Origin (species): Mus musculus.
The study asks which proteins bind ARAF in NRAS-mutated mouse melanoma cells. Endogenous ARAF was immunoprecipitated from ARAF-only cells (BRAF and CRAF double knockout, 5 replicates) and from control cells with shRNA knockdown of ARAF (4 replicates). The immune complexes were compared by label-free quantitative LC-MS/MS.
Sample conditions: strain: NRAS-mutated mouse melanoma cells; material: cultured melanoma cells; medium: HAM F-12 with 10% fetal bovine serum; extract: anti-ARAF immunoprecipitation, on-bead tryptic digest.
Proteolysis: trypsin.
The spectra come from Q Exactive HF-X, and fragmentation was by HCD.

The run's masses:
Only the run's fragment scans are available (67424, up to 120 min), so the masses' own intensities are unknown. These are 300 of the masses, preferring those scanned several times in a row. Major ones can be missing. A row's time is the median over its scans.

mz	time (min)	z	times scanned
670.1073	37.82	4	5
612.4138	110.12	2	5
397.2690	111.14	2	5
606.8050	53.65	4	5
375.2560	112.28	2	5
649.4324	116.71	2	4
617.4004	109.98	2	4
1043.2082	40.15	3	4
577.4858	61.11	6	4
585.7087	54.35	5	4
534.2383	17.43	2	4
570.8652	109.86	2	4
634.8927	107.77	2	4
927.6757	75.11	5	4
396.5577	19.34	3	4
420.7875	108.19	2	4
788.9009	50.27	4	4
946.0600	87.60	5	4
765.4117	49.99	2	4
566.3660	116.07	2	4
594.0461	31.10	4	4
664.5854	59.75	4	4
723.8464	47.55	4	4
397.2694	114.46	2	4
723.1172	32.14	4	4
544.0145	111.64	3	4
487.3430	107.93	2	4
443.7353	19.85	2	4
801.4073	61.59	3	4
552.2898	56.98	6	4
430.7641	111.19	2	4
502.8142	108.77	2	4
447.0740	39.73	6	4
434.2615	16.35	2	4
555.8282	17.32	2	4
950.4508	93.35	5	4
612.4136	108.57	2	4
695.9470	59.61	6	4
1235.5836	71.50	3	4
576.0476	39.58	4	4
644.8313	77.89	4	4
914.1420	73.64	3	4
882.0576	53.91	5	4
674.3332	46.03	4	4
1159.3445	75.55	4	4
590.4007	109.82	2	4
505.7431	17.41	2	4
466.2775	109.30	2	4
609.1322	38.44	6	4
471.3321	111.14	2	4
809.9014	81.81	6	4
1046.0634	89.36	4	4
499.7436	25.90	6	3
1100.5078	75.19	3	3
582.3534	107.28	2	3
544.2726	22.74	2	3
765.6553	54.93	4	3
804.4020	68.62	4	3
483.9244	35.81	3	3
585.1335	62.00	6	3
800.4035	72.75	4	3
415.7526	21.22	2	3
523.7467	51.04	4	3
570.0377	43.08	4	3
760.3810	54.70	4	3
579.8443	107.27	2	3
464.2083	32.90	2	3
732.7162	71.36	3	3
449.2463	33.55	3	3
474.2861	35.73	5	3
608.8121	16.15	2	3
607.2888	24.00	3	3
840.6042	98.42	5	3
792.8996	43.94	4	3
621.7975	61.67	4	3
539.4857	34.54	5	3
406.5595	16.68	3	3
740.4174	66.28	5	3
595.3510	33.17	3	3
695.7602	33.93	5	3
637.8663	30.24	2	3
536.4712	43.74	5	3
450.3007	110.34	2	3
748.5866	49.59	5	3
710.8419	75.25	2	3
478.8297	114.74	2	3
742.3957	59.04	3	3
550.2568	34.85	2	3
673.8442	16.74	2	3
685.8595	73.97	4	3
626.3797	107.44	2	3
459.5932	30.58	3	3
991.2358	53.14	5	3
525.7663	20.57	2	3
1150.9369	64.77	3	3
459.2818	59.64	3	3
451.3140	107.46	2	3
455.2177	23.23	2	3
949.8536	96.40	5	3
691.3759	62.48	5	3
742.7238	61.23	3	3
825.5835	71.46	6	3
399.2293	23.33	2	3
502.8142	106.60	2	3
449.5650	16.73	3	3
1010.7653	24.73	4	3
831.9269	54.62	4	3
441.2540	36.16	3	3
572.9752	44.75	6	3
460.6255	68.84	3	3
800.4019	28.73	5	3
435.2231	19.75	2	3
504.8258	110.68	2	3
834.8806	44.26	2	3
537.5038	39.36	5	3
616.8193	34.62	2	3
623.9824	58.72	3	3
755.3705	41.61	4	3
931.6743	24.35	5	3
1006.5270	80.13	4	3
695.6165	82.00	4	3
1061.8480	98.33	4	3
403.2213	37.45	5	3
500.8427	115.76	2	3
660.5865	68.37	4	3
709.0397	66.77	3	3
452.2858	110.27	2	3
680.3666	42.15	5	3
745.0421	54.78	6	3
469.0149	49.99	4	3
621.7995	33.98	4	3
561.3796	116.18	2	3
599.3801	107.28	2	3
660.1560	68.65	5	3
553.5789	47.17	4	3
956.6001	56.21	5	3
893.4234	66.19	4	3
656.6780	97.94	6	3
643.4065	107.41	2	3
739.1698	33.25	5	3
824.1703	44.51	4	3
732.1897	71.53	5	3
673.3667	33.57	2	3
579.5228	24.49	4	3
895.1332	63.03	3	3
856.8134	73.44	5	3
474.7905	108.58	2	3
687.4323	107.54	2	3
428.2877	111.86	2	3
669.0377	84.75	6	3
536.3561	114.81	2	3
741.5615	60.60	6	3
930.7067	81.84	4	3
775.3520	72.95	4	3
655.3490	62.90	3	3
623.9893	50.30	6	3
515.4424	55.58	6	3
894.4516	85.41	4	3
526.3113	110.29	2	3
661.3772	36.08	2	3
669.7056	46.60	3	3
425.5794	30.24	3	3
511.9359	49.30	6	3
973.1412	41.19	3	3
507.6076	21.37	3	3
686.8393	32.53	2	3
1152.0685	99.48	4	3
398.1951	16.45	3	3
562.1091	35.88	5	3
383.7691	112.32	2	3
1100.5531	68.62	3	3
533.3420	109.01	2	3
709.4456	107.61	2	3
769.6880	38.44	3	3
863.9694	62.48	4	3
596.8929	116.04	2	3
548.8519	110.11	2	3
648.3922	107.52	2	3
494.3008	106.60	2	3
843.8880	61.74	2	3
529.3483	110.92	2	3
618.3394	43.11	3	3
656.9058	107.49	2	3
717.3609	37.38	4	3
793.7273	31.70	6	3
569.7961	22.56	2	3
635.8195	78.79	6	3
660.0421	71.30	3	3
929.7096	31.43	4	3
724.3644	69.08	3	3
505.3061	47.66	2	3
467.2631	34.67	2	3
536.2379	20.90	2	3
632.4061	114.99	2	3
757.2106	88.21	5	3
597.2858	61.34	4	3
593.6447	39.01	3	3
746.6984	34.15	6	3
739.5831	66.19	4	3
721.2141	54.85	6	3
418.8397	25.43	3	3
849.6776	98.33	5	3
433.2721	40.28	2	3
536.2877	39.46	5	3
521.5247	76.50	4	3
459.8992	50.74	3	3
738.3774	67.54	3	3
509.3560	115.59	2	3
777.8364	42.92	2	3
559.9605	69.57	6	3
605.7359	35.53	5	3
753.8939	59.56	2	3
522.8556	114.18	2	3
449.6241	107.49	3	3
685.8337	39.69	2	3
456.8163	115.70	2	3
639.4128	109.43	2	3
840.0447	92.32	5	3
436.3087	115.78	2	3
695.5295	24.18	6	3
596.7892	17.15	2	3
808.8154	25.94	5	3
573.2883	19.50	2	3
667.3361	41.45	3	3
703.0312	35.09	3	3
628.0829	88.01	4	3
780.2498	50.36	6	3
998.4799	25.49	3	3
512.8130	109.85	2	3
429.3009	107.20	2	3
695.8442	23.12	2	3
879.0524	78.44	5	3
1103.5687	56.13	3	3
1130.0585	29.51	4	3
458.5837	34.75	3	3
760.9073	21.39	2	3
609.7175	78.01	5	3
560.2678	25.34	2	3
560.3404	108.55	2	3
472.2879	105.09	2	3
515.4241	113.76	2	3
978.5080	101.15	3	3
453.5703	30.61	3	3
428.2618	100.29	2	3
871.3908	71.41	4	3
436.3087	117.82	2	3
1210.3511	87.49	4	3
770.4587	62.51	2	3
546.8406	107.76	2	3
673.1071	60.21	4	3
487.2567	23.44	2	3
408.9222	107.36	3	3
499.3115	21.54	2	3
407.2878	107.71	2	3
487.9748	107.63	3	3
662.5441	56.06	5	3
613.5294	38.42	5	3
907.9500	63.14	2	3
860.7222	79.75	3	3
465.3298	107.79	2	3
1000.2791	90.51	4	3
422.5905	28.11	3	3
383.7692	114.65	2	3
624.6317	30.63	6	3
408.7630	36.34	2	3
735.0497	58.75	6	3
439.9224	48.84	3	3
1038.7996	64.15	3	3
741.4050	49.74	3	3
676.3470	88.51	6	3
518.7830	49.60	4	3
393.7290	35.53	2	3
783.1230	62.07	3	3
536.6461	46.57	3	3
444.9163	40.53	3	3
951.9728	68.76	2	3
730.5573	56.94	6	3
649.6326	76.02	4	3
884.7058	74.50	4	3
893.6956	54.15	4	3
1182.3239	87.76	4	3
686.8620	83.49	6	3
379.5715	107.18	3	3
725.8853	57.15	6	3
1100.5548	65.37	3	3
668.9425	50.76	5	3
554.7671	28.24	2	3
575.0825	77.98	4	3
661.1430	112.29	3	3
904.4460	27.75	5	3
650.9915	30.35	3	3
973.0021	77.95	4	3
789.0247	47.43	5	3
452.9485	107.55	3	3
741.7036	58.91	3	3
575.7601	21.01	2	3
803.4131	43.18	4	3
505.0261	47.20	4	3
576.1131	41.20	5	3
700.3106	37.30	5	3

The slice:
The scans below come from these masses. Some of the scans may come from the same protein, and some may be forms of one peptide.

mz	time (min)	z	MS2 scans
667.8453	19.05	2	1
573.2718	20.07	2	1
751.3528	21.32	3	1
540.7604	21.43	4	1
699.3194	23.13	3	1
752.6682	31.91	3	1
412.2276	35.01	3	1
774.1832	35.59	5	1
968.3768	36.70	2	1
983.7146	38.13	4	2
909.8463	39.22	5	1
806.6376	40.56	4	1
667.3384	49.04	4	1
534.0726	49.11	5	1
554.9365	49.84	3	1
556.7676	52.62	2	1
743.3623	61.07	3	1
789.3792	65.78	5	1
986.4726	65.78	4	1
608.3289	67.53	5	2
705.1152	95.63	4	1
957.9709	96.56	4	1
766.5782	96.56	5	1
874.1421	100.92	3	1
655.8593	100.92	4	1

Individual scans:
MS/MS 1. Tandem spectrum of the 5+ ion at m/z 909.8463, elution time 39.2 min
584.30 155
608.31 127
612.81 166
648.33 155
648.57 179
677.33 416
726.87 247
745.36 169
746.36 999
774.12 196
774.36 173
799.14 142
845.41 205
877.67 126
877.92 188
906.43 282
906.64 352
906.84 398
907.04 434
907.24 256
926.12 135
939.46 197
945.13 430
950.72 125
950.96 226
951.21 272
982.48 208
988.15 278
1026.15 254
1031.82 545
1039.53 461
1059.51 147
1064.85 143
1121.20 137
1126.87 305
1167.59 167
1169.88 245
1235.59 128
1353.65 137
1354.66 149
Sequence: RPQYSNPPVQGEVMEGADNQGAGEQGRPVRQNMYRGYRPR
ID confidence: 0.60
Not ruled out: none of these - 0.40
Protein: Y-box-binding protein 1 (Ybx1, P62960), if the peptide is right
Peak identities:
584.30 155 b10++
608.31 127 int PPVQGE
612.81 166 b11++
648.33 155 ?
648.57 179 ?
677.33 416 b12++
726.87 247 b13++
745.36 169 ?
746.36 999 b6
774.12 196 ?
774.36 173 ?
799.14 142 ?
845.41 205 ?
877.67 126 ?
877.92 188 ?
906.43 282 p-NH3^5
906.64 352 p-NH3^5 isotope
906.84 398 p-NH3^5 2nd isotope
907.04 434 p-NH3^5 3rd isotope
907.24 256 ?
926.12 135 y24+++
939.46 197 ?
945.13 430 y25+++
950.72 125 ?
950.96 226 ?
951.21 272 ?
982.48 208 ?
988.15 278 y26+++
1026.15 254 ?
1031.82 545 y27+++
1039.53 461 b9
1059.51 147 ?
1064.85 143 y28+++
1121.20 137 ?
1126.87 305 y30+++
1167.59 167 b10
1169.88 245 ?
1235.59 128 ?
1353.65 137 b12
1354.66 149 b12 isotope

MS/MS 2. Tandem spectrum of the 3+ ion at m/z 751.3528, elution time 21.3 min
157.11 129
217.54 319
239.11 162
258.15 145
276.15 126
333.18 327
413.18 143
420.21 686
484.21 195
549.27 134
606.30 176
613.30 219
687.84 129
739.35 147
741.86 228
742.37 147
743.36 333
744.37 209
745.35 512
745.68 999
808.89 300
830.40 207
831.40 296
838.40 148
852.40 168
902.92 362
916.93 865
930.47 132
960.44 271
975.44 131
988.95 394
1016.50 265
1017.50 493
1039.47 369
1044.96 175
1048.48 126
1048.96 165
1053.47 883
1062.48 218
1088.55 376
Sequence: RGPPRNYQQNYQNSESGEK
ID confidence: 0.99
Protein: Y-box-binding protein 1 (Ybx1, P62960)
Peak identities:
157.11 129 ?
217.54 319 ?
239.11 162 ?
258.15 145 y2-H2O
276.15 126 y2
333.18 327 y3
413.18 143 ?
420.21 686 y4
484.21 195 ?
549.27 134 ?
606.30 176 b10++
613.30 219 ?
687.84 129 b11++
739.35 147 ?
741.86 228 ?
742.37 147 ?
743.36 333 b12-NH3++
744.37 209 ?
745.35 512 p-H2O+++
745.68 999 p-NH3+++
808.89 300 b13++
830.40 207 ?
831.40 296 ?
838.40 148 ?
852.40 168 b14++
902.92 362 ?
916.93 865 b15++
930.47 132 ?
960.44 271 b16++
975.44 131 ?
988.95 394 b17++
1016.50 265 ?
1017.50 493 ?
1039.47 369 y18-H2O++
1044.96 175 b18-NH3++
1048.48 126 y18++
1048.96 165 ?
1053.47 883 b18++
1062.48 218 ?
1088.55 376 ?
Likely also present: SSTHASVSPASEPSR, charge 2, m/z 750.36; its peaks: 413.18 [b4]; 484.21 [b5]; 830.40 [y8]; 1016.50 [y10]

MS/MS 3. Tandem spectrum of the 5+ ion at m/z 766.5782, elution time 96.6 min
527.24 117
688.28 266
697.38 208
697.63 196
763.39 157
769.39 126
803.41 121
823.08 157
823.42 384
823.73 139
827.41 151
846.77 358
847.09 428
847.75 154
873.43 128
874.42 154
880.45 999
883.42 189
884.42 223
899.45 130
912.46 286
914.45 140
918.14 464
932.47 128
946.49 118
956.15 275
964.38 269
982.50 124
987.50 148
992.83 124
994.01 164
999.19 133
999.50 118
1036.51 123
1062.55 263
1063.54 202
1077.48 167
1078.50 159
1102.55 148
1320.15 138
Sequence: SDEENLFEIITADEVHYYLQAATSKERTEWIK
ID confidence: 0.90
Protein: Pleckstrin (Plek, Q9JHK5)
Peak identities:
527.24 117 ?
688.28 266 b6
697.38 208 ?
697.63 196 ?
763.39 157 ?
769.39 126 ?
803.41 121 ?
823.08 157 y20+++
823.42 384 y20+++ isotope
823.73 139 ?
827.41 151 ?
846.77 358 y21+++
847.09 428 ?
847.75 154 ?
873.43 128 ?
874.42 154 ?
880.45 999 y22+++
883.42 189 ?
884.42 223 ?
899.45 130 ?
912.46 286 ?
914.45 140 ?
918.14 464 y23+++
932.47 128 ?
946.49 118 ?
956.15 275 ?
964.38 269 b8
982.50 124 ?
987.50 148 ?
992.83 124 ?
994.01 164 y16++
999.19 133 ?
999.50 118 ?
1036.51 123 ?
1062.55 263 y17++
1063.54 202 ?
1077.48 167 b9
1078.50 159 ?
1102.55 148 ?
1320.15 138 y22++

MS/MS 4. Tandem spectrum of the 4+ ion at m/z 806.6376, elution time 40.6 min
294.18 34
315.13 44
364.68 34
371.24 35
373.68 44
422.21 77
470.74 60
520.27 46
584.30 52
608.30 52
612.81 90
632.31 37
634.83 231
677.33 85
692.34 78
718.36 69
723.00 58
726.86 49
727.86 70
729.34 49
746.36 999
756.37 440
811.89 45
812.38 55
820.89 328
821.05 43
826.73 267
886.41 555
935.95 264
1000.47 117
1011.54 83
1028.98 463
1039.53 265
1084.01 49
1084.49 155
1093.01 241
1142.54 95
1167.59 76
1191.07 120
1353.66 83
Sequence: RPQYSNPPVQGEVMEGADNQGAGEQGRPVR
ID confidence: 0.99
Protein: Y-box-binding protein 1 (Ybx1, P62960)
Peak identities:
294.18 34 int PPV
315.13 44 int QGE
364.68 34 b6-H2O++
371.24 35 y3
373.68 44 b6++
422.21 77 b7++
470.74 60 b8++
520.27 46 b9++
584.30 52 b10++
608.30 52 int PPVQGE
612.81 90 b11++
632.31 37 b5
634.83 231 y12++
677.33 85 b12++
692.34 78 y13++
718.36 69 a6
723.00 58 ?
726.86 49 b13++
727.86 70 y14++
729.34 49 b6-NH3
746.36 999 b6
756.37 440 y15++
811.89 45 y16-H2O++
812.38 55 y16-NH3++
820.89 328 y16++
821.05 43 ?
826.73 267 y24+++
886.41 555 y17++
935.95 264 y18++
1000.47 117 y19++
1011.54 83 a9
1028.98 463 y20++
1039.53 265 b9
1084.01 49 y21-H2O++
1084.49 155 y21-NH3++
1093.01 241 y21++
1142.54 95 y22++
1167.59 76 b10
1191.07 120 y23++
1353.66 83 b12

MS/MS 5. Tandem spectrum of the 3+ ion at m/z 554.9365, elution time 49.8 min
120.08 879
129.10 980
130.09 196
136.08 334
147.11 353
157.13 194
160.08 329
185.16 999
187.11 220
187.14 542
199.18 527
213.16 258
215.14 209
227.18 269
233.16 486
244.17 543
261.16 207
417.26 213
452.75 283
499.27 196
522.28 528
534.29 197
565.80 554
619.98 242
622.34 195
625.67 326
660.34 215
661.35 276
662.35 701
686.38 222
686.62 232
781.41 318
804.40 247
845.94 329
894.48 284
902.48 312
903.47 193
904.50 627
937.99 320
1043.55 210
Sequence: MTFSEYPYNNLRK
ID confidence: 0.90
Protein: Cyclin-dependent kinase 11B (Cdk11b, P24788)
Peak identities:
120.08 879 Imm-F
129.10 980 y1-H2O
130.09 196 y1-NH3
136.08 334 Imm-Y
147.11 353 y1
157.13 194 ?
160.08 329 ?
185.16 999 ?
187.11 220 ?
187.14 542 ?
199.18 527 ?
213.16 258 ?
215.14 209 ?
227.18 269 ?
233.16 486 ?
244.17 543 ?
261.16 207 ?
417.26 213 ?
452.75 283 y7++
499.27 196 ?
522.28 528 ?
534.29 197 y8++
565.80 554 ?
619.98 242 ?
622.34 195 ?
625.67 326 ?
660.34 215 ?
661.35 276 ?
662.35 701 ?
686.38 222 ?
686.62 232 ?
781.41 318 ?
804.40 247 ?
845.94 329 ?
894.48 284 ?
902.48 312 ?
903.47 193 ?
904.50 627 y7
937.99 320 ?
1043.55 210 ?

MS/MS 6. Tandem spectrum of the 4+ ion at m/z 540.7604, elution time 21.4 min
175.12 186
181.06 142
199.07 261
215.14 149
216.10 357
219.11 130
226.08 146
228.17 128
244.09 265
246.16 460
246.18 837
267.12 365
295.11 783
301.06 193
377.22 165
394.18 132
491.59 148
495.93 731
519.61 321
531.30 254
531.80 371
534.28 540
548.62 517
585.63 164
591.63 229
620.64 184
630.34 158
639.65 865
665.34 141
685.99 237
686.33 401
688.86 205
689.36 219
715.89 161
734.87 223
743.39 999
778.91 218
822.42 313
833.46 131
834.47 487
Sequence: NEGSESAPEGQAQQRRPYR
ID confidence: 0.90
Protein: Y-box-binding protein 1 (Ybx1, P62960)
Peak identities:
175.12 186 y1
181.06 142 ?
199.07 261 ?
215.14 149 ?
216.10 357 a2
219.11 130 ?
226.08 146 b2-H2O
228.17 128 ?
244.09 265 b2
246.16 460 ?
246.18 837 ?
267.12 365 ?
295.11 783 ?
301.06 193 ?
377.22 165 ?
394.18 132 ?
491.59 148 ?
495.93 731 y12+++
519.61 321 y13+++
531.30 254 ?
531.80 371 ?
534.28 540 ?
548.62 517 y14+++
585.63 164 ?
591.63 229 y15+++
620.64 184 y16+++
630.34 158 y10++
639.65 865 y17+++
665.34 141 ?
685.99 237 ?
686.33 401 ?
688.86 205 ?
689.36 219 ?
715.89 161 ?
734.87 223 y12-NH3++
743.39 999 y12++
778.91 218 y13++
822.42 313 y14++
833.46 131 ?
834.47 487 ?

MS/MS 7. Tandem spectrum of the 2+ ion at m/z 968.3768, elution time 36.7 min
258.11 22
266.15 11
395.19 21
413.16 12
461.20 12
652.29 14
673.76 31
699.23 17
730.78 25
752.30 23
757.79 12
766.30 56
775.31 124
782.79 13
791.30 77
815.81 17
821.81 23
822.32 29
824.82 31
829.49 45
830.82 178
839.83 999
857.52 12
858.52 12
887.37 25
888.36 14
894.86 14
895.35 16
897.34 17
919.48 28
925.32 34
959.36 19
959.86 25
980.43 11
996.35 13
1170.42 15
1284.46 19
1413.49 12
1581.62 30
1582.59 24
Sequence: AADPPAENSSAPEAEQGGAE with a calcium ion in place of two protons (+37.947 Da) (unlocalised)
ID confidence: 0.40
Not ruled out: none of these - 0.60
Protein: Y-box-binding protein 1 (Ybx1, P62960), if the peptide is right
Peak identities:
258.11 22 b3
266.15 11 ?
395.19 21 ?
413.16 12 ?
461.20 12 y5
652.29 14 b7
673.76 31 ?
699.23 17 ?
730.78 25 ?
752.30 23 ?
757.79 12 ?
766.30 56 ?
775.31 124 ?
782.79 13 ?
791.30 77 ?
815.81 17 ?
821.81 23 ?
822.32 29 ?
824.82 31 ?
829.49 45 ?
830.82 178 ?
839.83 999 ?
857.52 12 ?
858.52 12 ?
887.37 25 ?
888.36 14 ?
894.86 14 ?
895.35 16 ?
897.34 17 ?
919.48 28 ?
925.32 34 y9
959.36 19 ?
959.86 25 p-NH3++
980.43 11 ?
996.35 13 y10
1170.42 15 y12
1284.46 19 y13
1413.49 12 ?
1581.62 30 ?
1582.59 24 ?

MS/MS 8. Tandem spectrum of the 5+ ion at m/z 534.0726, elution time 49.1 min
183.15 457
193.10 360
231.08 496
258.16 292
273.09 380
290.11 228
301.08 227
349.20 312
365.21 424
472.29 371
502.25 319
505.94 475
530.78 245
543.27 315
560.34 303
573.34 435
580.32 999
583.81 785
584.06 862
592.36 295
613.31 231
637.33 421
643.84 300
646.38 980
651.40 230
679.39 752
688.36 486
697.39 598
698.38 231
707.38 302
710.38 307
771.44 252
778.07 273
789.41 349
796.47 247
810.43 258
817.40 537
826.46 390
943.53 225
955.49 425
Sequence: NGYGFINRNDTKEDVFVHQTAIK
ID confidence: 0.90
Protein: Y-box-binding protein 1 (Ybx1, P62960) (or a close relative)
Peak identities:
183.15 457 ?
193.10 360 ?
231.08 496 ?
258.16 292 ?
273.09 380 ?
290.11 228 ?
301.08 227 ?
349.20 312 y6++
365.21 424 ?
472.29 371 ?
502.25 319 ?
505.94 475 y13+++
530.78 245 ?
543.27 315 ?
560.34 303 y5
573.34 435 ?
580.32 999 ?
583.81 785 ?
584.06 862 ?
592.36 295 ?
613.31 231 ?
637.33 421 ?
643.84 300 y11++
646.38 980 ?
651.40 230 ?
679.39 752 y6-H2O
688.36 486 ?
697.39 598 y6
698.38 231 ?
707.38 302 ?
710.38 307 ?
771.44 252 ?
778.07 273 y20+++
789.41 349 ?
796.47 247 y7
810.43 258 ?
817.40 537 ?
826.46 390 ?
943.53 225 y8
955.49 425 ?
Likely also present: GEKDIPGLTDTTVPR, charge 3, m/z 533.62; its peaks: 472.29 [y4]; 688.36 [y6]; 789.41 [y7]; 810.43 [b8]

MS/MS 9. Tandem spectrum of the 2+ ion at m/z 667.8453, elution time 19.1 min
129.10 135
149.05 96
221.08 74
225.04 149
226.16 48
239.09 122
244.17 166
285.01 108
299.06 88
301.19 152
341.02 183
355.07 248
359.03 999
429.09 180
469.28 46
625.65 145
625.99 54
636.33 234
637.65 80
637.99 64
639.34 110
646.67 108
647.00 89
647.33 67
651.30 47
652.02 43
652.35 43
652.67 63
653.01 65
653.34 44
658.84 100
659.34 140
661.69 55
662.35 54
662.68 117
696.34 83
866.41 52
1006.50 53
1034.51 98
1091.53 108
Sequence: GPSGERGAPGPAGPK
ID confidence: 0.90
Protein: Collagen alpha-1(I) chain (Col1a1, P11087)
Peak identities:
129.10 135 y1-H2O
149.05 96 ?
221.08 74 ?
225.04 149 ?
226.16 48 y2-H2O
239.09 122 ?
244.17 166 y2
285.01 108 ?
299.06 88 ?
301.19 152 y3
341.02 183 ?
355.07 248 ?
359.03 999 ?
429.09 180 ?
469.28 46 y5
625.65 145 ?
625.99 54 ?
636.33 234 ?
637.65 80 ?
637.99 64 ?
639.34 110 ?
646.67 108 ?
647.00 89 ?
647.33 67 ?
651.30 47 ?
652.02 43 ?
652.35 43 ?
652.67 63 ?
653.01 65 ?
653.34 44 ?
658.84 100 p-H2O++
659.34 140 p-NH3++
661.69 55 ?
662.35 54 ?
662.68 117 ?
696.34 83 ?
866.41 52 b10
1006.50 53 ?
1034.51 98 b12
1091.53 108 b13

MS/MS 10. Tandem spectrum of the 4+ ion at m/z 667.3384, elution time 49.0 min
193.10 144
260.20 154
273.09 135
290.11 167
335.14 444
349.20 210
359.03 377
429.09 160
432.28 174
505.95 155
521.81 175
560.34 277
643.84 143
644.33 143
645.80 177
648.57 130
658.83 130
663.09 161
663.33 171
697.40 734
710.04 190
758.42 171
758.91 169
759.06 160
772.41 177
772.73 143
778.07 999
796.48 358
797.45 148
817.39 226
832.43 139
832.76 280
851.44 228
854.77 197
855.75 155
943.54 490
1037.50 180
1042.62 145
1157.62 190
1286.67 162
The same neutral mass as scan 8, in a different charge state and at about the same time. Recurring here: scan 8's y5, y6, y6++, y7, y8, y11++, y13+++ and y20+++.
Sequence: NGYGFINRNDTKEDVFVHQTAIK
ID confidence: 0.99
Protein: Y-box-binding protein 1 (Ybx1, P62960) (or a close relative)
Peak identities:
193.10 144 ?
260.20 154 y2
273.09 135 ?
290.11 167 ?
335.14 444 b3
349.20 210 y6++
359.03 377 ?
429.09 160 ?
432.28 174 y4
505.95 155 y13+++
521.81 175 y9++
560.34 277 y5
643.84 143 y11++
644.33 143 ?
645.80 177 ?
648.57 130 ?
658.83 130 ?
663.09 161 p-NH3++++
663.33 171 p-NH3++++ isotope
697.40 734 y6
710.04 190 y18+++
758.42 171 y13++
758.91 169 ?
759.06 160 y19+++
772.41 177 ?
772.73 143 ?
778.07 999 y20+++
796.48 358 y7
797.45 148 ?
817.39 226 ?
832.43 139 y21+++
832.76 280 y21+++ isotope
851.44 228 y22+++
854.77 197 ?
855.75 155 ?
943.54 490 y8
1037.50 180 ?
1042.62 145 y9
1157.62 190 y10
1286.67 162 y11

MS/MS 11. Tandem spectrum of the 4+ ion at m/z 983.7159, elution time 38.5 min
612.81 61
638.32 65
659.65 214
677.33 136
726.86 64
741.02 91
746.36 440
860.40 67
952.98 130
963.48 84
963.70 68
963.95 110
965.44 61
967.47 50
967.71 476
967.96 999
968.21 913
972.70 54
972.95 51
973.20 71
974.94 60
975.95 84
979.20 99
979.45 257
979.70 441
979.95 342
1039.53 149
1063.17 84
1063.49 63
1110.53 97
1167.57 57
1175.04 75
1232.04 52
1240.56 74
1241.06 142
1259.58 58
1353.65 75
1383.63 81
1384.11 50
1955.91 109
Against scan 4, this peptide measures about 708.31 Da heavier. Recurring here: that scan's b6, b9, b11++, b12, b12++ and b13++. Moved by the same mass, divided by the ion's charge: scan 4's y15++ to 1110.53 (y20++ here), y16++ to 1175.04 (y21++ here), y17++ to 1240.56 (y22++ here).
Sequence: RPQYSNPPVQGEVMEGADNQGAGEQGRPVRQNM[+15.9949]YR
ID confidence: 0.85
Not ruled out: none of these - 0.15
Protein: Y-box-binding protein 1 (Ybx1, P62960)
Peak identities:
612.81 61 b11++
638.32 65 y10-NH3++
659.65 214 y17+++
677.33 136 b12++
726.86 64 b13++
741.02 91 ?
746.36 440 b6
860.40 67 y23+++
952.98 130 ?
963.48 84 ?
963.70 68 ?
963.95 110 ?
965.44 61 ?
967.47 50 ?
967.71 476 p-CH4SO++++
967.96 999 p-CH4SO++++ isotope
968.21 913 p-CH4SO++++ 2nd isotope
972.70 54 ?
972.95 51 ?
973.20 71 ?
974.94 60 ?
975.95 84 ?
979.20 99 p-H2O++++
979.45 257 p-NH3++++
979.70 441 p-NH3++++ isotope
979.95 342 p-NH3++++ 2nd isotope
1039.53 149 b9
1063.17 84 ?
1063.49 63 ?
1110.53 97 y20++
1167.57 57 ?
1175.04 75 y21++
1232.04 52 y22-NH3++
1240.56 74 y22++
1241.06 142 y22++ isotope
1259.58 58 ?
1353.65 75 b12
1383.63 81 ?
1384.11 50 ?
1955.91 109 ?

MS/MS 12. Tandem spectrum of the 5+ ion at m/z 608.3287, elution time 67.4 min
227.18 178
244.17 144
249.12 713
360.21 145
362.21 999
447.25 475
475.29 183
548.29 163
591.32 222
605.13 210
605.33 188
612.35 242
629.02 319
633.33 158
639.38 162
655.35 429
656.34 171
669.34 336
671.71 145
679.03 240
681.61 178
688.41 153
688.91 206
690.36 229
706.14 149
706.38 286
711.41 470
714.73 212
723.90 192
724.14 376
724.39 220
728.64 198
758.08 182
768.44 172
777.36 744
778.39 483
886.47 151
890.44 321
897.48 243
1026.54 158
Sequence: VDRLAGVINFQRPKDPNNLLNDWSQK
ID confidence: 0.90
Protein: 26S proteasome non-ATPase regulatory subunit 12 (Psmd12, Q9D8W5)
Peak identities:
227.18 178 ?
244.17 144 ?
249.12 713 ?
360.21 145 ?
362.21 999 y3
447.25 475 ?
475.29 183 ?
548.29 163 y4
591.32 222 ?
605.13 210 ?
605.33 188 ?
612.35 242 b6
629.02 319 ?
633.33 158 ?
639.38 162 ?
655.35 429 ?
656.34 171 ?
669.34 336 ?
671.71 145 ?
679.03 240 b18+++
681.61 178 ?
688.41 153 ?
688.91 206 ?
690.36 229 ?
706.14 149 ?
706.38 286 ?
711.41 470 b7
714.73 212 ?
723.90 192 ?
724.14 376 ?
724.39 220 ?
728.64 198 ?
758.08 182 ?
768.44 172 ?
777.36 744 y6
778.39 483 ?
886.47 151 ?
890.44 321 y7
897.48 243 ?
1026.54 158 ?

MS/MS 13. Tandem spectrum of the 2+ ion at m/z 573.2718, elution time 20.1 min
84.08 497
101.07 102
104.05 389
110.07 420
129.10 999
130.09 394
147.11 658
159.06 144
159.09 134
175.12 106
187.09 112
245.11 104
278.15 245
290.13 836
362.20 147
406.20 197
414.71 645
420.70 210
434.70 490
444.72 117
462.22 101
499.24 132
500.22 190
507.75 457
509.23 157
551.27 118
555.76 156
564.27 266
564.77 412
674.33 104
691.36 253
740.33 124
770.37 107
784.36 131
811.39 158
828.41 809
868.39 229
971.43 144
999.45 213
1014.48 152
Sequence: MWHREQMK
ID confidence: 0.99
Protein: Asparagine--tRNA ligase, cytoplasmic (Nars1, Q8BP47)
Peak identities:
84.08 497 Imm-K-NH3
101.07 102 Imm-Q
104.05 389 Imm-M
110.07 420 Imm-H
129.10 999 y1-H2O
130.09 394 y1-NH3
147.11 658 y1
159.06 144 ?
159.09 134 Imm-W
175.12 106 ?
187.09 112 ?
245.11 104 ?
278.15 245 y2
290.13 836 a2
362.20 147 ?
406.20 197 y6-NH3++
414.71 645 y6++
420.70 210 ?
434.70 490 b6++
444.72 117 ?
462.22 101 ?
499.24 132 y7-NH3++
500.22 190 b7++
507.75 457 y7++
509.23 157 ?
551.27 118 int HREQ
555.76 156 ?
564.27 266 p-H2O++
564.77 412 ?
674.33 104 y5-NH3
691.36 253 y5
740.33 124 b5
770.37 107 ?
784.36 131 ?
811.39 158 y6-NH3
828.41 809 y6
868.39 229 b6
971.43 144 ?
999.45 213 ?
1014.48 152 ?

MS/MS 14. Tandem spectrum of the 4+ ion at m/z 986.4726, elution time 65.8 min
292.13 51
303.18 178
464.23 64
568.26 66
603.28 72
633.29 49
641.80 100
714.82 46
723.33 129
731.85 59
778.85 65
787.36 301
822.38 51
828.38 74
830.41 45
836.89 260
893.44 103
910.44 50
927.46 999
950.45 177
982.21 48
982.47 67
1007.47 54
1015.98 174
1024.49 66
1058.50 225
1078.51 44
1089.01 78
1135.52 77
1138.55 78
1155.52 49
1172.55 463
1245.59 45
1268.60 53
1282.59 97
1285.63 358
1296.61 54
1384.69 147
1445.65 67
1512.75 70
Sequence: YLRSVGDGETVEFDVVEGEKGAEAANVTGPGGVPVQGSK and a calcium ion in place of two protons (+37.947 Da), position not fixed by the fragments
ID confidence: 0.40
Not ruled out: none of these - 0.60
Protein: Y-box-binding protein 1 (Ybx1, P62960), if the peptide is right
Peak identities:
292.13 51 ?
303.18 178 ?
464.23 64 ?
568.26 66 ?
603.28 72 ?
633.29 49 ?
641.80 100 ?
714.82 46 ?
723.33 129 ?
731.85 59 ?
778.85 65 ?
787.36 301 ?
822.38 51 ?
828.38 74 ?
830.41 45 b8-H2O
836.89 260 ?
893.44 103 ?
910.44 50 ?
927.46 999 ?
950.45 177 ?
982.21 48 p-NH3++++
982.47 67 p-NH3++++ isotope
1007.47 54 ?
1015.98 174 y22-NH3++
1024.49 66 y22++
1058.50 225 ?
1078.51 44 b10
1089.01 78 y23++
1135.52 77 ?
1138.55 78 y24++
1155.52 49 ?
1172.55 463 ?
1245.59 45 y26++
1268.60 53 ?
1282.59 97 ?
1285.63 358 ?
1296.61 54 ?
1384.69 147 ?
1445.65 67 ?
1512.75 70 ?

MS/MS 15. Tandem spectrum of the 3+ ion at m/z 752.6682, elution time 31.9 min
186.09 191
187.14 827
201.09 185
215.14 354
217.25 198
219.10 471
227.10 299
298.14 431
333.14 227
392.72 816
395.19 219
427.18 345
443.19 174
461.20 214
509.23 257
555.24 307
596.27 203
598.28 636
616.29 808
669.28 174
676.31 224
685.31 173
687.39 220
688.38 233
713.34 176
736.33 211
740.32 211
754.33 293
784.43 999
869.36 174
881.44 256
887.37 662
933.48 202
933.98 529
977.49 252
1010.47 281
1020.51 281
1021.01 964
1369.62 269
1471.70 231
Sequence: ETKAADPPAENSSAPEAEQGGAE
ID confidence: 0.90
Protein: Y-box-binding protein 1 (Ybx1, P62960)
Peak identities:
186.09 191 int GGA
187.14 827 ?
201.09 185 y2-H2O
215.14 354 ?
217.25 198 ?
219.10 471 y2
227.10 299 ?
298.14 431 int PAE
333.14 227 y4
392.72 816 ?
395.19 219 int PPAE
427.18 345 int PEAE
443.19 174 y5-H2O
461.20 214 y5
509.23 257 int PPAEN
555.24 307 int PEAEQ
596.27 203 int PPAENS
598.28 636 b6-H2O
616.29 808 b6
669.28 174 ?
676.31 224 b14-H2O++
685.31 173 b14++
687.39 220 ?
688.38 233 ?
713.34 176 b7
736.33 211 ?
740.32 211 ?
754.33 293 ?
784.43 999 ?
869.36 174 y9-H2O
881.44 256 b9
887.37 662 y9
933.48 202 ?
933.98 529 ?
977.49 252 ?
1010.47 281 b10
1020.51 281 ?
1021.01 964 ?
1369.62 269 b14
1471.70 231 ?

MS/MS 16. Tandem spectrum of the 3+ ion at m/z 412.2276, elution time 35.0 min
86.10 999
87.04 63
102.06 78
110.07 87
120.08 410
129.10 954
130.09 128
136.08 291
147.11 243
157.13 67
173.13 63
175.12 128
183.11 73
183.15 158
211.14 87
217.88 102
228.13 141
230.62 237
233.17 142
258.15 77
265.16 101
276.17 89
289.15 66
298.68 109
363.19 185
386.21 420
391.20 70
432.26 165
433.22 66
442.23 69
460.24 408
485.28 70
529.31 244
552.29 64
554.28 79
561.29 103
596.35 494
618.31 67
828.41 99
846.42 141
Sequence: IFKDLGTPSEK
ID confidence: 0.99
Protein: Cyclin-dependent kinase 11B (Cdk11b, P24788)
Peak identities:
86.10 999 Imm-L/I
87.04 63 ?
102.06 78 Imm-E
110.07 87 ?
120.08 410 Imm-F
129.10 954 y1-H2O
130.09 128 y1-NH3
136.08 291 ?
147.11 243 y1
157.13 67 ?
173.13 63 ?
175.12 128 ?
183.11 73 ?
183.15 158 ?
211.14 87 ?
217.88 102 ?
228.13 141 ?
230.62 237 y4++
233.17 142 a2
258.15 77 y2-H2O
265.16 101 ?
276.17 89 int FK
289.15 66 ?
298.68 109 ?
363.19 185 y3
386.21 420 ?
391.20 70 int FKD
432.26 165 ?
433.22 66 ?
442.23 69 y4-H2O
460.24 408 y4
485.28 70 ?
529.31 244 ?
552.29 64 y10-H2O++
554.28 79 ?
561.29 103 y5
596.35 494 ?
618.31 67 y6
828.41 99 y8-H2O
846.42 141 y8

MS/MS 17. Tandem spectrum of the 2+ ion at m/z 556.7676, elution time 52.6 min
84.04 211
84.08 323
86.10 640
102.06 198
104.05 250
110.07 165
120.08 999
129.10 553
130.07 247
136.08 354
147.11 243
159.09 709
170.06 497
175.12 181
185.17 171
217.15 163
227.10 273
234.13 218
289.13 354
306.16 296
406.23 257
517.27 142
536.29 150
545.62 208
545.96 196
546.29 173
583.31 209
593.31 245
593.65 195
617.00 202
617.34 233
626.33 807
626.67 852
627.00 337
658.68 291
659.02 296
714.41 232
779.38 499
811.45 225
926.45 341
Sequence: WFNVRNGYG
ID confidence: 0.65
Not ruled out: none of these - 0.35
Protein: Y-box-binding protein 1 (Ybx1, P62960) (or a close relative), if the peptide is right
Peak identities:
84.04 211 ?
84.08 323 ?
86.10 640 ?
102.06 198 ?
104.05 250 ?
110.07 165 ?
120.08 999 Imm-F
129.10 553 ?
130.07 247 ?
136.08 354 Imm-Y
147.11 243 ?
159.09 709 Imm-W
170.06 497 ?
175.12 181 ?
185.17 171 ?
217.15 163 ?
227.10 273 ?
234.13 218 ?
289.13 354 ?
306.16 296 a2
406.23 257 ?
517.27 142 ?
536.29 150 ?
545.62 208 ?
545.96 196 ?
546.29 173 ?
583.31 209 ?
593.31 245 ?
593.65 195 ?
617.00 202 ?
617.34 233 ?
626.33 807 ?
626.67 852 ?
627.00 337 ?
658.68 291 ?
659.02 296 ?
714.41 232 ?
779.38 499 y7
811.45 225 ?
926.45 341 y8

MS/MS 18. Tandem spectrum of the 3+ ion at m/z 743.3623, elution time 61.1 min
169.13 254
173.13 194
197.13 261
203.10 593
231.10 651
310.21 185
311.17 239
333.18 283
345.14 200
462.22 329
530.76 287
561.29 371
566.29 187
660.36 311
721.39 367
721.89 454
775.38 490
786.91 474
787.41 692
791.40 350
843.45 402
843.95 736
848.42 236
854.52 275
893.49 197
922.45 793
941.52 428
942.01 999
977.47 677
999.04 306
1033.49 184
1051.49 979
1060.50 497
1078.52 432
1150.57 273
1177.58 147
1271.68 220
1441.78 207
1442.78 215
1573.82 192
Sequence: YLRSVGDGETVEFDVVEGEK
ID confidence: 0.99
Protein: Y-box-binding protein 1 (Ybx1, P62960) (or a close relative)
Peak identities:
169.13 254 ?
173.13 194 ?
197.13 261 ?
203.10 593 int ET-CO
231.10 651 int ET
310.21 185 ?
311.17 239 ?
333.18 283 y3
345.14 200 ?
462.22 329 y4
530.76 287 b10-H2O++
561.29 371 y5
566.29 187 ?
660.36 311 y6
721.39 367 ?
721.89 454 ?
775.38 490 y7
786.91 474 ?
787.41 692 ?
791.40 350 b7
843.45 402 ?
843.95 736 ?
848.42 236 b8
854.52 275 ?
893.49 197 ?
922.45 793 y8
941.52 428 ?
942.01 999 ?
977.47 677 b9
999.04 306 ?
1033.49 184 y9-H2O
1051.49 979 y9
1060.50 497 b10-H2O
1078.52 432 b10
1150.57 273 y10
1177.58 147 b11
1271.68 220 ?
1441.78 207 ?
1442.78 215 ?
1573.82 192 ?

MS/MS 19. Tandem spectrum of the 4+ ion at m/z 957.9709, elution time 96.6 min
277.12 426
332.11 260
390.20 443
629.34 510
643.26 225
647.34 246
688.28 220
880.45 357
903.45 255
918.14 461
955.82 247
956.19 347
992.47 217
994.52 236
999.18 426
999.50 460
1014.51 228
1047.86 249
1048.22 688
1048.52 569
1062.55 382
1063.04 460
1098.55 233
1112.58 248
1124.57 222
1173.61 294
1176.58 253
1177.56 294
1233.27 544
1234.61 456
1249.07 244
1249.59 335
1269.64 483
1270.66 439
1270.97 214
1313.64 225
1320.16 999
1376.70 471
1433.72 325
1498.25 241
Same neutral mass as scan 3, in a different charge state and at about the same time. Recurring here: scan 3's b6, y17++, y22++, y22+++ and y23+++.
Sequence: SDEENLFEIITADEVHYYLQAATSKERTEWIK
ID confidence: 0.90
Protein: Pleckstrin (Plek, Q9JHK5)
Peak identities:
277.12 426 ?
332.11 260 b3
390.20 443 int LFE
629.34 510 ?
643.26 225 ?
647.34 246 ?
688.28 220 b6
880.45 357 y22+++
903.45 255 ?
918.14 461 y23+++
955.82 247 y24+++
956.19 347 ?
992.47 217 ?
994.52 236 ?
999.18 426 ?
999.50 460 ?
1014.51 228 ?
1047.86 249 y26+++
1048.22 688 ?
1048.52 569 ?
1062.55 382 y17++
1063.04 460 ?
1098.55 233 ?
1112.58 248 ?
1124.57 222 ?
1173.61 294 ?
1176.58 253 y19++
1177.56 294 ?
1233.27 544 ?
1234.61 456 ?
1249.07 244 ?
1249.59 335 ?
1269.64 483 y21++
1270.66 439 ?
1270.97 214 ?
1313.64 225 ?
1320.16 999 y22++
1376.70 471 y23++
1433.72 325 ?
1498.25 241 ?

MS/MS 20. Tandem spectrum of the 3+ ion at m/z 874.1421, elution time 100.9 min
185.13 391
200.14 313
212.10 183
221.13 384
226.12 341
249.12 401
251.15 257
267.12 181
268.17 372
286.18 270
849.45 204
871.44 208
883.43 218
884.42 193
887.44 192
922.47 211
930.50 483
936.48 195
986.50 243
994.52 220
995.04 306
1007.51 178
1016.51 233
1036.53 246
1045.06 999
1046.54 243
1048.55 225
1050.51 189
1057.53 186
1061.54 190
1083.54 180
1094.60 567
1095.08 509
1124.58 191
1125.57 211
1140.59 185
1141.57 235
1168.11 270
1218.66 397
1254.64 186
Sequence: AITFVTQYDVELFQRIEHLIGK
ID confidence: 0.90
Protein: Probable ATP-dependent RNA helicase DDX47 (Ddx47, Q9CWX9)
Peak identities:
185.13 391 b2
200.14 313 ?
212.10 183 ?
221.13 384 ?
226.12 341 ?
249.12 401 ?
251.15 257 ?
267.12 181 ?
268.17 372 b3-H2O
286.18 270 b3
849.45 204 ?
871.44 208 ?
883.43 218 ?
884.42 193 ?
887.44 192 ?
922.47 211 ?
930.50 483 y15++
936.48 195 ?
986.50 243 ?
994.52 220 y16++
995.04 306 ?
1007.51 178 ?
1016.51 233 ?
1036.53 246 y17-NH3++
1045.06 999 y17++
1046.54 243 ?
1048.55 225 ?
1050.51 189 ?
1057.53 186 ?
1061.54 190 ?
1083.54 180 ?
1094.60 567 y18++
1095.08 509 ?
1124.58 191 ?
1125.57 211 ?
1140.59 185 ?
1141.57 235 ?
1168.11 270 y19++
1218.66 397 y20++
1254.64 186 ?

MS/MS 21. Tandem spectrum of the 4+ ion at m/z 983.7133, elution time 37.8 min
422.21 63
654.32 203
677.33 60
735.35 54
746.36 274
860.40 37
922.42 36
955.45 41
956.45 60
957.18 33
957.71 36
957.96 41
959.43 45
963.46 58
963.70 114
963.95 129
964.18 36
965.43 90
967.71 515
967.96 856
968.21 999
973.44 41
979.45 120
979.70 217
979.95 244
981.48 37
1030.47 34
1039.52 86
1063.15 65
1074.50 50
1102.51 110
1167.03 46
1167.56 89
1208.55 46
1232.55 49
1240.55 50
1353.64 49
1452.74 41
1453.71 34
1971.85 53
Same precursor as scan 11. A modification may sit on another residue here, which would move the fragments between the two sites. The peaks in common include scan 11's b6, b9, b12, b12++, y22++ and y23+++.
Sequence: RPQYSNPPVQGEVM[+15.9949]EGADNQGAGEQGRPVRQNMYR
ID confidence: 0.85
Not ruled out: none of these - 0.15
Protein: Y-box-binding protein 1 (Ybx1, P62960)
Peak identities:
422.21 63 b7++
654.32 203 y17+++
677.33 60 b12++
735.35 54 y20+++
746.36 274 b6
860.40 37 y23+++
922.42 36 y25+++
955.45 41 ?
956.45 60 ?
957.18 33 ?
957.71 36 ?
957.96 41 ?
959.43 45 ?
963.46 58 ?
963.70 114 ?
963.95 129 ?
964.18 36 ?
965.43 90 ?
967.71 515 p-CH4SO++++
967.96 856 p-CH4SO++++ isotope
968.21 999 p-CH4SO++++ 2nd isotope
973.44 41 ?
979.45 120 p-NH3++++
979.70 217 p-NH3++++ isotope
979.95 244 p-NH3++++ 2nd isotope
981.48 37 ?
1030.47 34 y28+++
1039.52 86 b9
1063.15 65 ?
1074.50 50 b30+++
1102.51 110 y20++
1167.03 46 y21++
1167.56 89 b10
1208.55 46 y22-CH4SO++
1232.55 49 ?
1240.55 50 y22++
1353.64 49 b12
1452.74 41 b13
1453.71 34 ?
1971.85 53 b18

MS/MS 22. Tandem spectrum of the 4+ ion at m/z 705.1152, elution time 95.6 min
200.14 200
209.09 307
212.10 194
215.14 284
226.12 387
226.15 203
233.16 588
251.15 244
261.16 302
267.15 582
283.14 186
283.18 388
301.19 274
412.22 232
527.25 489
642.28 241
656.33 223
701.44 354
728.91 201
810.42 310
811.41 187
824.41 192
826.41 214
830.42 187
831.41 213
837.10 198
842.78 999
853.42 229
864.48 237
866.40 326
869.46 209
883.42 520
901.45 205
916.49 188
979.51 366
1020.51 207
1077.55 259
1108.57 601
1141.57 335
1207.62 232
Sequence: LFTTMELMRWSTLVEDYGVELRK
ID confidence: 0.90
Protein: 26S proteasome non-ATPase regulatory subunit 12 (Psmd12, Q9D8W5)
Peak identities:
200.14 200 y3-NH3++
209.09 307 ?
212.10 194 ?
215.14 284 ?
226.12 387 ?
226.15 203 ?
233.16 588 a2
251.15 244 ?
261.16 302 b2
267.15 582 ?
283.14 186 ?
283.18 388 ?
301.19 274 ?
412.22 232 ?
527.25 489 ?
642.28 241 ?
656.33 223 ?
701.44 354 y6
728.91 201 ?
810.42 310 ?
811.41 187 ?
824.41 192 ?
826.41 214 ?
830.42 187 ?
831.41 213 ?
837.10 198 ?
842.78 999 ?
853.42 229 ?
864.48 237 y7
866.40 326 ?
869.46 209 ?
883.42 520 ?
901.45 205 ?
916.49 188 ?
979.51 366 y8
1020.51 207 ?
1077.55 259 ?
1108.57 601 y9
1141.57 335 ?
1207.62 232 y10

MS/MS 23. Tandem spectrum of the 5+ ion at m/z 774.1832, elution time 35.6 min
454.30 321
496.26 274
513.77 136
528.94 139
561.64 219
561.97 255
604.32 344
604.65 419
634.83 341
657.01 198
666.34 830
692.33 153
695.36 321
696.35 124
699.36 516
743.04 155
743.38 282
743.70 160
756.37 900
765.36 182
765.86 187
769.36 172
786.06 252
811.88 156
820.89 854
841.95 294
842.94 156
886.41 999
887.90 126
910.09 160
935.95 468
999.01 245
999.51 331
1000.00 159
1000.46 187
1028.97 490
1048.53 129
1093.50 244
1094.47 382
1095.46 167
Compared with scan 4, the neutral mass is about 643.36 Da heavier. Recurring here: scan 4's y12++, y13++, y15++, y16++, y17++, y18++, y19++ and y20++. Moved by the same mass, divided by the ion's charge: scan 4's b6++ to 695.36 (b11++ here), b9++ to 841.95 (b14++ here), b12++ to 999.01 (b17++ here).
Sequence: RPYARRPQYSNPPVQGEVMEGADNQGAGEQGRPVR
ID confidence: 0.90
Protein: Y-box-binding protein 1 (Ybx1, P62960)
Peak identities:
454.30 321 ?
496.26 274 b12+++
513.77 136 y10++
528.94 139 ?
561.64 219 b14+++
561.97 255 b14+++ isotope
604.32 344 b15+++
604.65 419 b15+++ isotope
634.83 341 y12++
657.01 198 ?
666.34 830 b17+++
692.33 153 y13++
695.36 321 b11++
696.35 124 ?
699.36 516 b18+++
743.04 155 b19+++
743.38 282 b19+++ isotope
743.70 160 ?
756.37 900 y15++
765.36 182 ?
765.86 187 ?
769.36 172 ?
786.06 252 b20+++
811.88 156 y16-H2O++
820.89 854 y16++
841.95 294 b14++
842.94 156 ?
886.41 999 y17++
887.90 126 ?
910.09 160 ?
935.95 468 y18++
999.01 245 b17++
999.51 331 b17++ isotope
1000.00 159 ?
1000.46 187 y19++
1028.97 490 y20++
1048.53 129 ?
1093.50 244 ?
1094.47 382 ?
1095.46 167 ?

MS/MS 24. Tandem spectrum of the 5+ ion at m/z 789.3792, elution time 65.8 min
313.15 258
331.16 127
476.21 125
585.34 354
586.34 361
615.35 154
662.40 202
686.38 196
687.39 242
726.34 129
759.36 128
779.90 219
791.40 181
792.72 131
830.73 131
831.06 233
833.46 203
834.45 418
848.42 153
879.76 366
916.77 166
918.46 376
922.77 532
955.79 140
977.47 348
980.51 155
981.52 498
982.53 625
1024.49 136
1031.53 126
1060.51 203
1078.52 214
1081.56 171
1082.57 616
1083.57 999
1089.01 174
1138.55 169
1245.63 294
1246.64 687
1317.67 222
Sequence: YLRSVGDGETVEFDVVEGEKGAEAANVTGPGGVPVQGSK with a calcium ion in place of two protons (+37.947 Da); the site is not settled
ID confidence: 0.40
Not ruled out: none of these - 0.60
Protein: Y-box-binding protein 1 (Ybx1, P62960), if the peptide is right
Peak identities:
313.15 258 int TGPG
331.16 127 ?
476.21 125 ?
585.34 354 ?
586.34 361 ?
615.35 154 y6
662.40 202 ?
686.38 196 ?
687.39 242 ?
726.34 129 y23+++
759.36 128 y24+++
779.90 219 ?
791.40 181 b7
792.72 131 ?
830.73 131 y26+++
831.06 233 y26+++ isotope
833.46 203 ?
834.45 418 ?
848.42 153 b8
879.76 366 y27+++
916.77 166 ?
918.46 376 ?
922.77 532 y28+++
955.79 140 y29+++
977.47 348 b9
980.51 155 ?
981.52 498 ?
982.53 625 y11
1024.49 136 y22++
1031.53 126 ?
1060.51 203 b10-H2O
1078.52 214 b10
1081.56 171 ?
1082.57 616 ?
1083.57 999 y12
1089.01 174 y23++
1138.55 169 y24++
1245.63 294 ?
1246.64 687 ?
1317.67 222 ?

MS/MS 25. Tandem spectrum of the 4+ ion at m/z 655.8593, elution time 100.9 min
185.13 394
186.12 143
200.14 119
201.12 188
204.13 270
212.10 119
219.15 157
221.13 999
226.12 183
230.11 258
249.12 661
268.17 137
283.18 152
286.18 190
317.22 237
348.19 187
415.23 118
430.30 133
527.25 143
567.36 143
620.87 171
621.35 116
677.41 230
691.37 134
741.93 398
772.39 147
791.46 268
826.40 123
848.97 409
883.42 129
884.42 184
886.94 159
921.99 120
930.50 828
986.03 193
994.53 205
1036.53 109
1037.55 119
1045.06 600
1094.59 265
The same neutral mass as scan 20, in a different charge state and at about the same time. Shared peaks include scan 20's b2, b3, y15++, y16++, y17++ and y18++.
Sequence: AITFVTQYDVELFQRIEHLIGK
ID confidence: 0.99
Protein: Probable ATP-dependent RNA helicase DDX47 (Ddx47, Q9CWX9)
Peak identities:
185.13 394 b2
186.12 143 y2-H2O
200.14 119 ?
201.12 188 int VT
204.13 270 y2
212.10 119 int TQ-H2O
219.15 157 ?
221.13 999 int TF-CO
226.12 183 ?
230.11 258 int TQ
249.12 661 int TF
268.17 137 b3-H2O
283.18 152 ?
286.18 190 b3
317.22 237 y3
348.19 187 int TFV
415.23 118 b4-H2O
430.30 133 y4
527.25 143 ?
567.36 143 y5
620.87 171 y10++
621.35 116 ?
677.41 230 y11++
691.37 134 ?
741.93 398 y12++
772.39 147 ?
791.46 268 y13++
826.40 123 ?
848.97 409 y14++
883.42 129 ?
884.42 184 ?
886.94 159 ?
921.99 120 y15-NH3++
930.50 828 y15++
986.03 193 y16-NH3++
994.53 205 y16++
1036.53 109 ?
1037.55 119 ?
1045.06 600 y17++
1094.59 265 y18++

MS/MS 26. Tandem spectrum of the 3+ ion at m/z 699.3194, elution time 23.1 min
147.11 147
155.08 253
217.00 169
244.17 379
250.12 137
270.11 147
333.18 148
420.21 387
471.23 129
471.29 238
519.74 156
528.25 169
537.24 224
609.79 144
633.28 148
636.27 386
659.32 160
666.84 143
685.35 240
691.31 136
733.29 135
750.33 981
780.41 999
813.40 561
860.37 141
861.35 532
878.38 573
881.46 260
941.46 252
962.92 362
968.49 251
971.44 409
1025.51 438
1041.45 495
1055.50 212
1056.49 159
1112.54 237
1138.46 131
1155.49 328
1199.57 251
Relative to scan 2, the neutral mass is about 156.10 Da lighter. Recurring here: scan 2's y3 and y4. Moved by the same mass, divided by the ion's charge: scan 2's b10++ to 528.25 (b9++ here), b11++ to 609.79 (b10++ here).
Sequence: GPPRNYQQNYQNSESGEK
ID confidence: 0.99
Protein: Y-box-binding protein 1 (Ybx1, P62960)
Peak identities:
147.11 147 y1
155.08 253 b2
217.00 169 ?
244.17 379 ?
250.12 137 ?
270.11 147 ?
333.18 148 y3
420.21 387 y4
471.23 129 b8++
471.29 238 ?
519.74 156 b9-NH3++
528.25 169 b9++
537.24 224 ?
609.79 144 b10++
633.28 148 ?
636.27 386 ?
659.32 160 int PRNYQ
666.84 143 ?
685.35 240 b6
691.31 136 ?
733.29 135 y7-NH3
750.33 981 y7
780.41 999 ?
813.40 561 b7
860.37 141 y8-H2O
861.35 532 y8-NH3
878.38 573 y8
881.46 260 ?
941.46 252 b8
962.92 362 y16-NH3++
968.49 251 ?
971.44 409 y16++
1025.51 438 ?
1041.45 495 y9
1055.50 212 b9
1056.49 159 ?
1112.54 237 ?
1138.46 131 y10-NH3
1155.49 328 y10
1199.57 251 ?

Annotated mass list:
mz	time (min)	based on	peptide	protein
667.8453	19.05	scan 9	GPSGERGAPGPAGPK	Col1a1
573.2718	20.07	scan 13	MWHREQMK	Nars1
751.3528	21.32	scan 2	RGPPRNYQQNYQNSESGEK	Ybx1
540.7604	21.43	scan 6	NEGSESAPEGQAQQRRPYR	Ybx1
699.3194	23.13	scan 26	GPPRNYQQNYQNSESGEK	Ybx1
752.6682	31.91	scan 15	ETKAADPPAENSSAPEAEQGGAE	Ybx1
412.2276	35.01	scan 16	IFKDLGTPSEK	Cdk11b
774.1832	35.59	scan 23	RPYARRPQYSNPPVQGEVMEGADNQGAGEQGRPVR	Ybx1
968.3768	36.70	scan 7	AADPPAENSSAPEAEQGGAE + a calcium ion in place of two protons (+37.947 Da) (site open) (only a guess)	Ybx1, if the peptide is right
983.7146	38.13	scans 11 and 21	RPQYSNPPVQGEVMEGADNQGAGEQGRPVRQNM[+15.9949]YR	Ybx1
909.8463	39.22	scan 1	RPQYSNPPVQGEVMEGADNQGAGEQGRPVRQNMYRGYRPR (uncertain)	Ybx1, if the peptide is right
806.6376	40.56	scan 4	RPQYSNPPVQGEVMEGADNQGAGEQGRPVR	Ybx1
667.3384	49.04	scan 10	NGYGFINRNDTKEDVFVHQTAIK	Ybx1 (or a close relative)
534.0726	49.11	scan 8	NGYGFINRNDTKEDVFVHQTAIK	Ybx1 (or a close relative)
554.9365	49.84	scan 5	MTFSEYPYNNLRK	Cdk11b
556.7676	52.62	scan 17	WFNVRNGYG (uncertain)	Ybx1 (or a close relative), if the peptide is right
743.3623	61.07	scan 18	YLRSVGDGETVEFDVVEGEK	Ybx1 (or a close relative)
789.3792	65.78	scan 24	YLRSVGDGETVEFDVVEGEKGAEAANVTGPGGVPVQGSK plus a calcium ion in place of two protons (+37.947 Da), site not determined (only a guess)	Ybx1, if the peptide is right
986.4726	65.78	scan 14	YLRSVGDGETVEFDVVEGEKGAEAANVTGPGGVPVQGSK plus a calcium ion in place of two protons (+37.947 Da), site not determined (only a guess)	Ybx1, if the peptide is right
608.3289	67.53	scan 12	VDRLAGVINFQRPKDPNNLLNDWSQK	Psmd12
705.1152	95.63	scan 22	LFTTMELMRWSTLVEDYGVELRK	Psmd12
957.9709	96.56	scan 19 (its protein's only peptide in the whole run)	SDEENLFEIITADEVHYYLQAATSKERTEWIK	Plek (rests on one peptide)
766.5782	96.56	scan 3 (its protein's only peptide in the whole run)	SDEENLFEIITADEVHYYLQAATSKERTEWIK	Plek (rests on one peptide)
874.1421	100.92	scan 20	AITFVTQYDVELFQRIEHLIGK	Ddx47
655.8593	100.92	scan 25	AITFVTQYDVELFQRIEHLIGK	Ddx47

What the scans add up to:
- Scans 2, 4, 6, 8, 10, 11, 15, 18, 21, 23 and 26: 9 peptides of Y-box-binding protein 1 (Ybx1, P62960). These scans cover residues 68-90, 97-116, 150-187, 198-237 and 300-322 of its 322 residues. 2 of the peptides could also come from a close relative. Scans 1, 7, 14, 17 and 24 may belong here too.
- Scans 5 and 16: 2 peptides of Cyclin-dependent kinase 11B (Cdk11b, P24788). These scans cover residues 639-649 and 663-675 of its 784 residues.
- Scans 12 and 22: 2 peptides of 26S proteasome non-ATPase regulatory subunit 12 (Psmd12, Q9D8W5). These scans cover residues 308-330 and 406-431 of its 456 residues.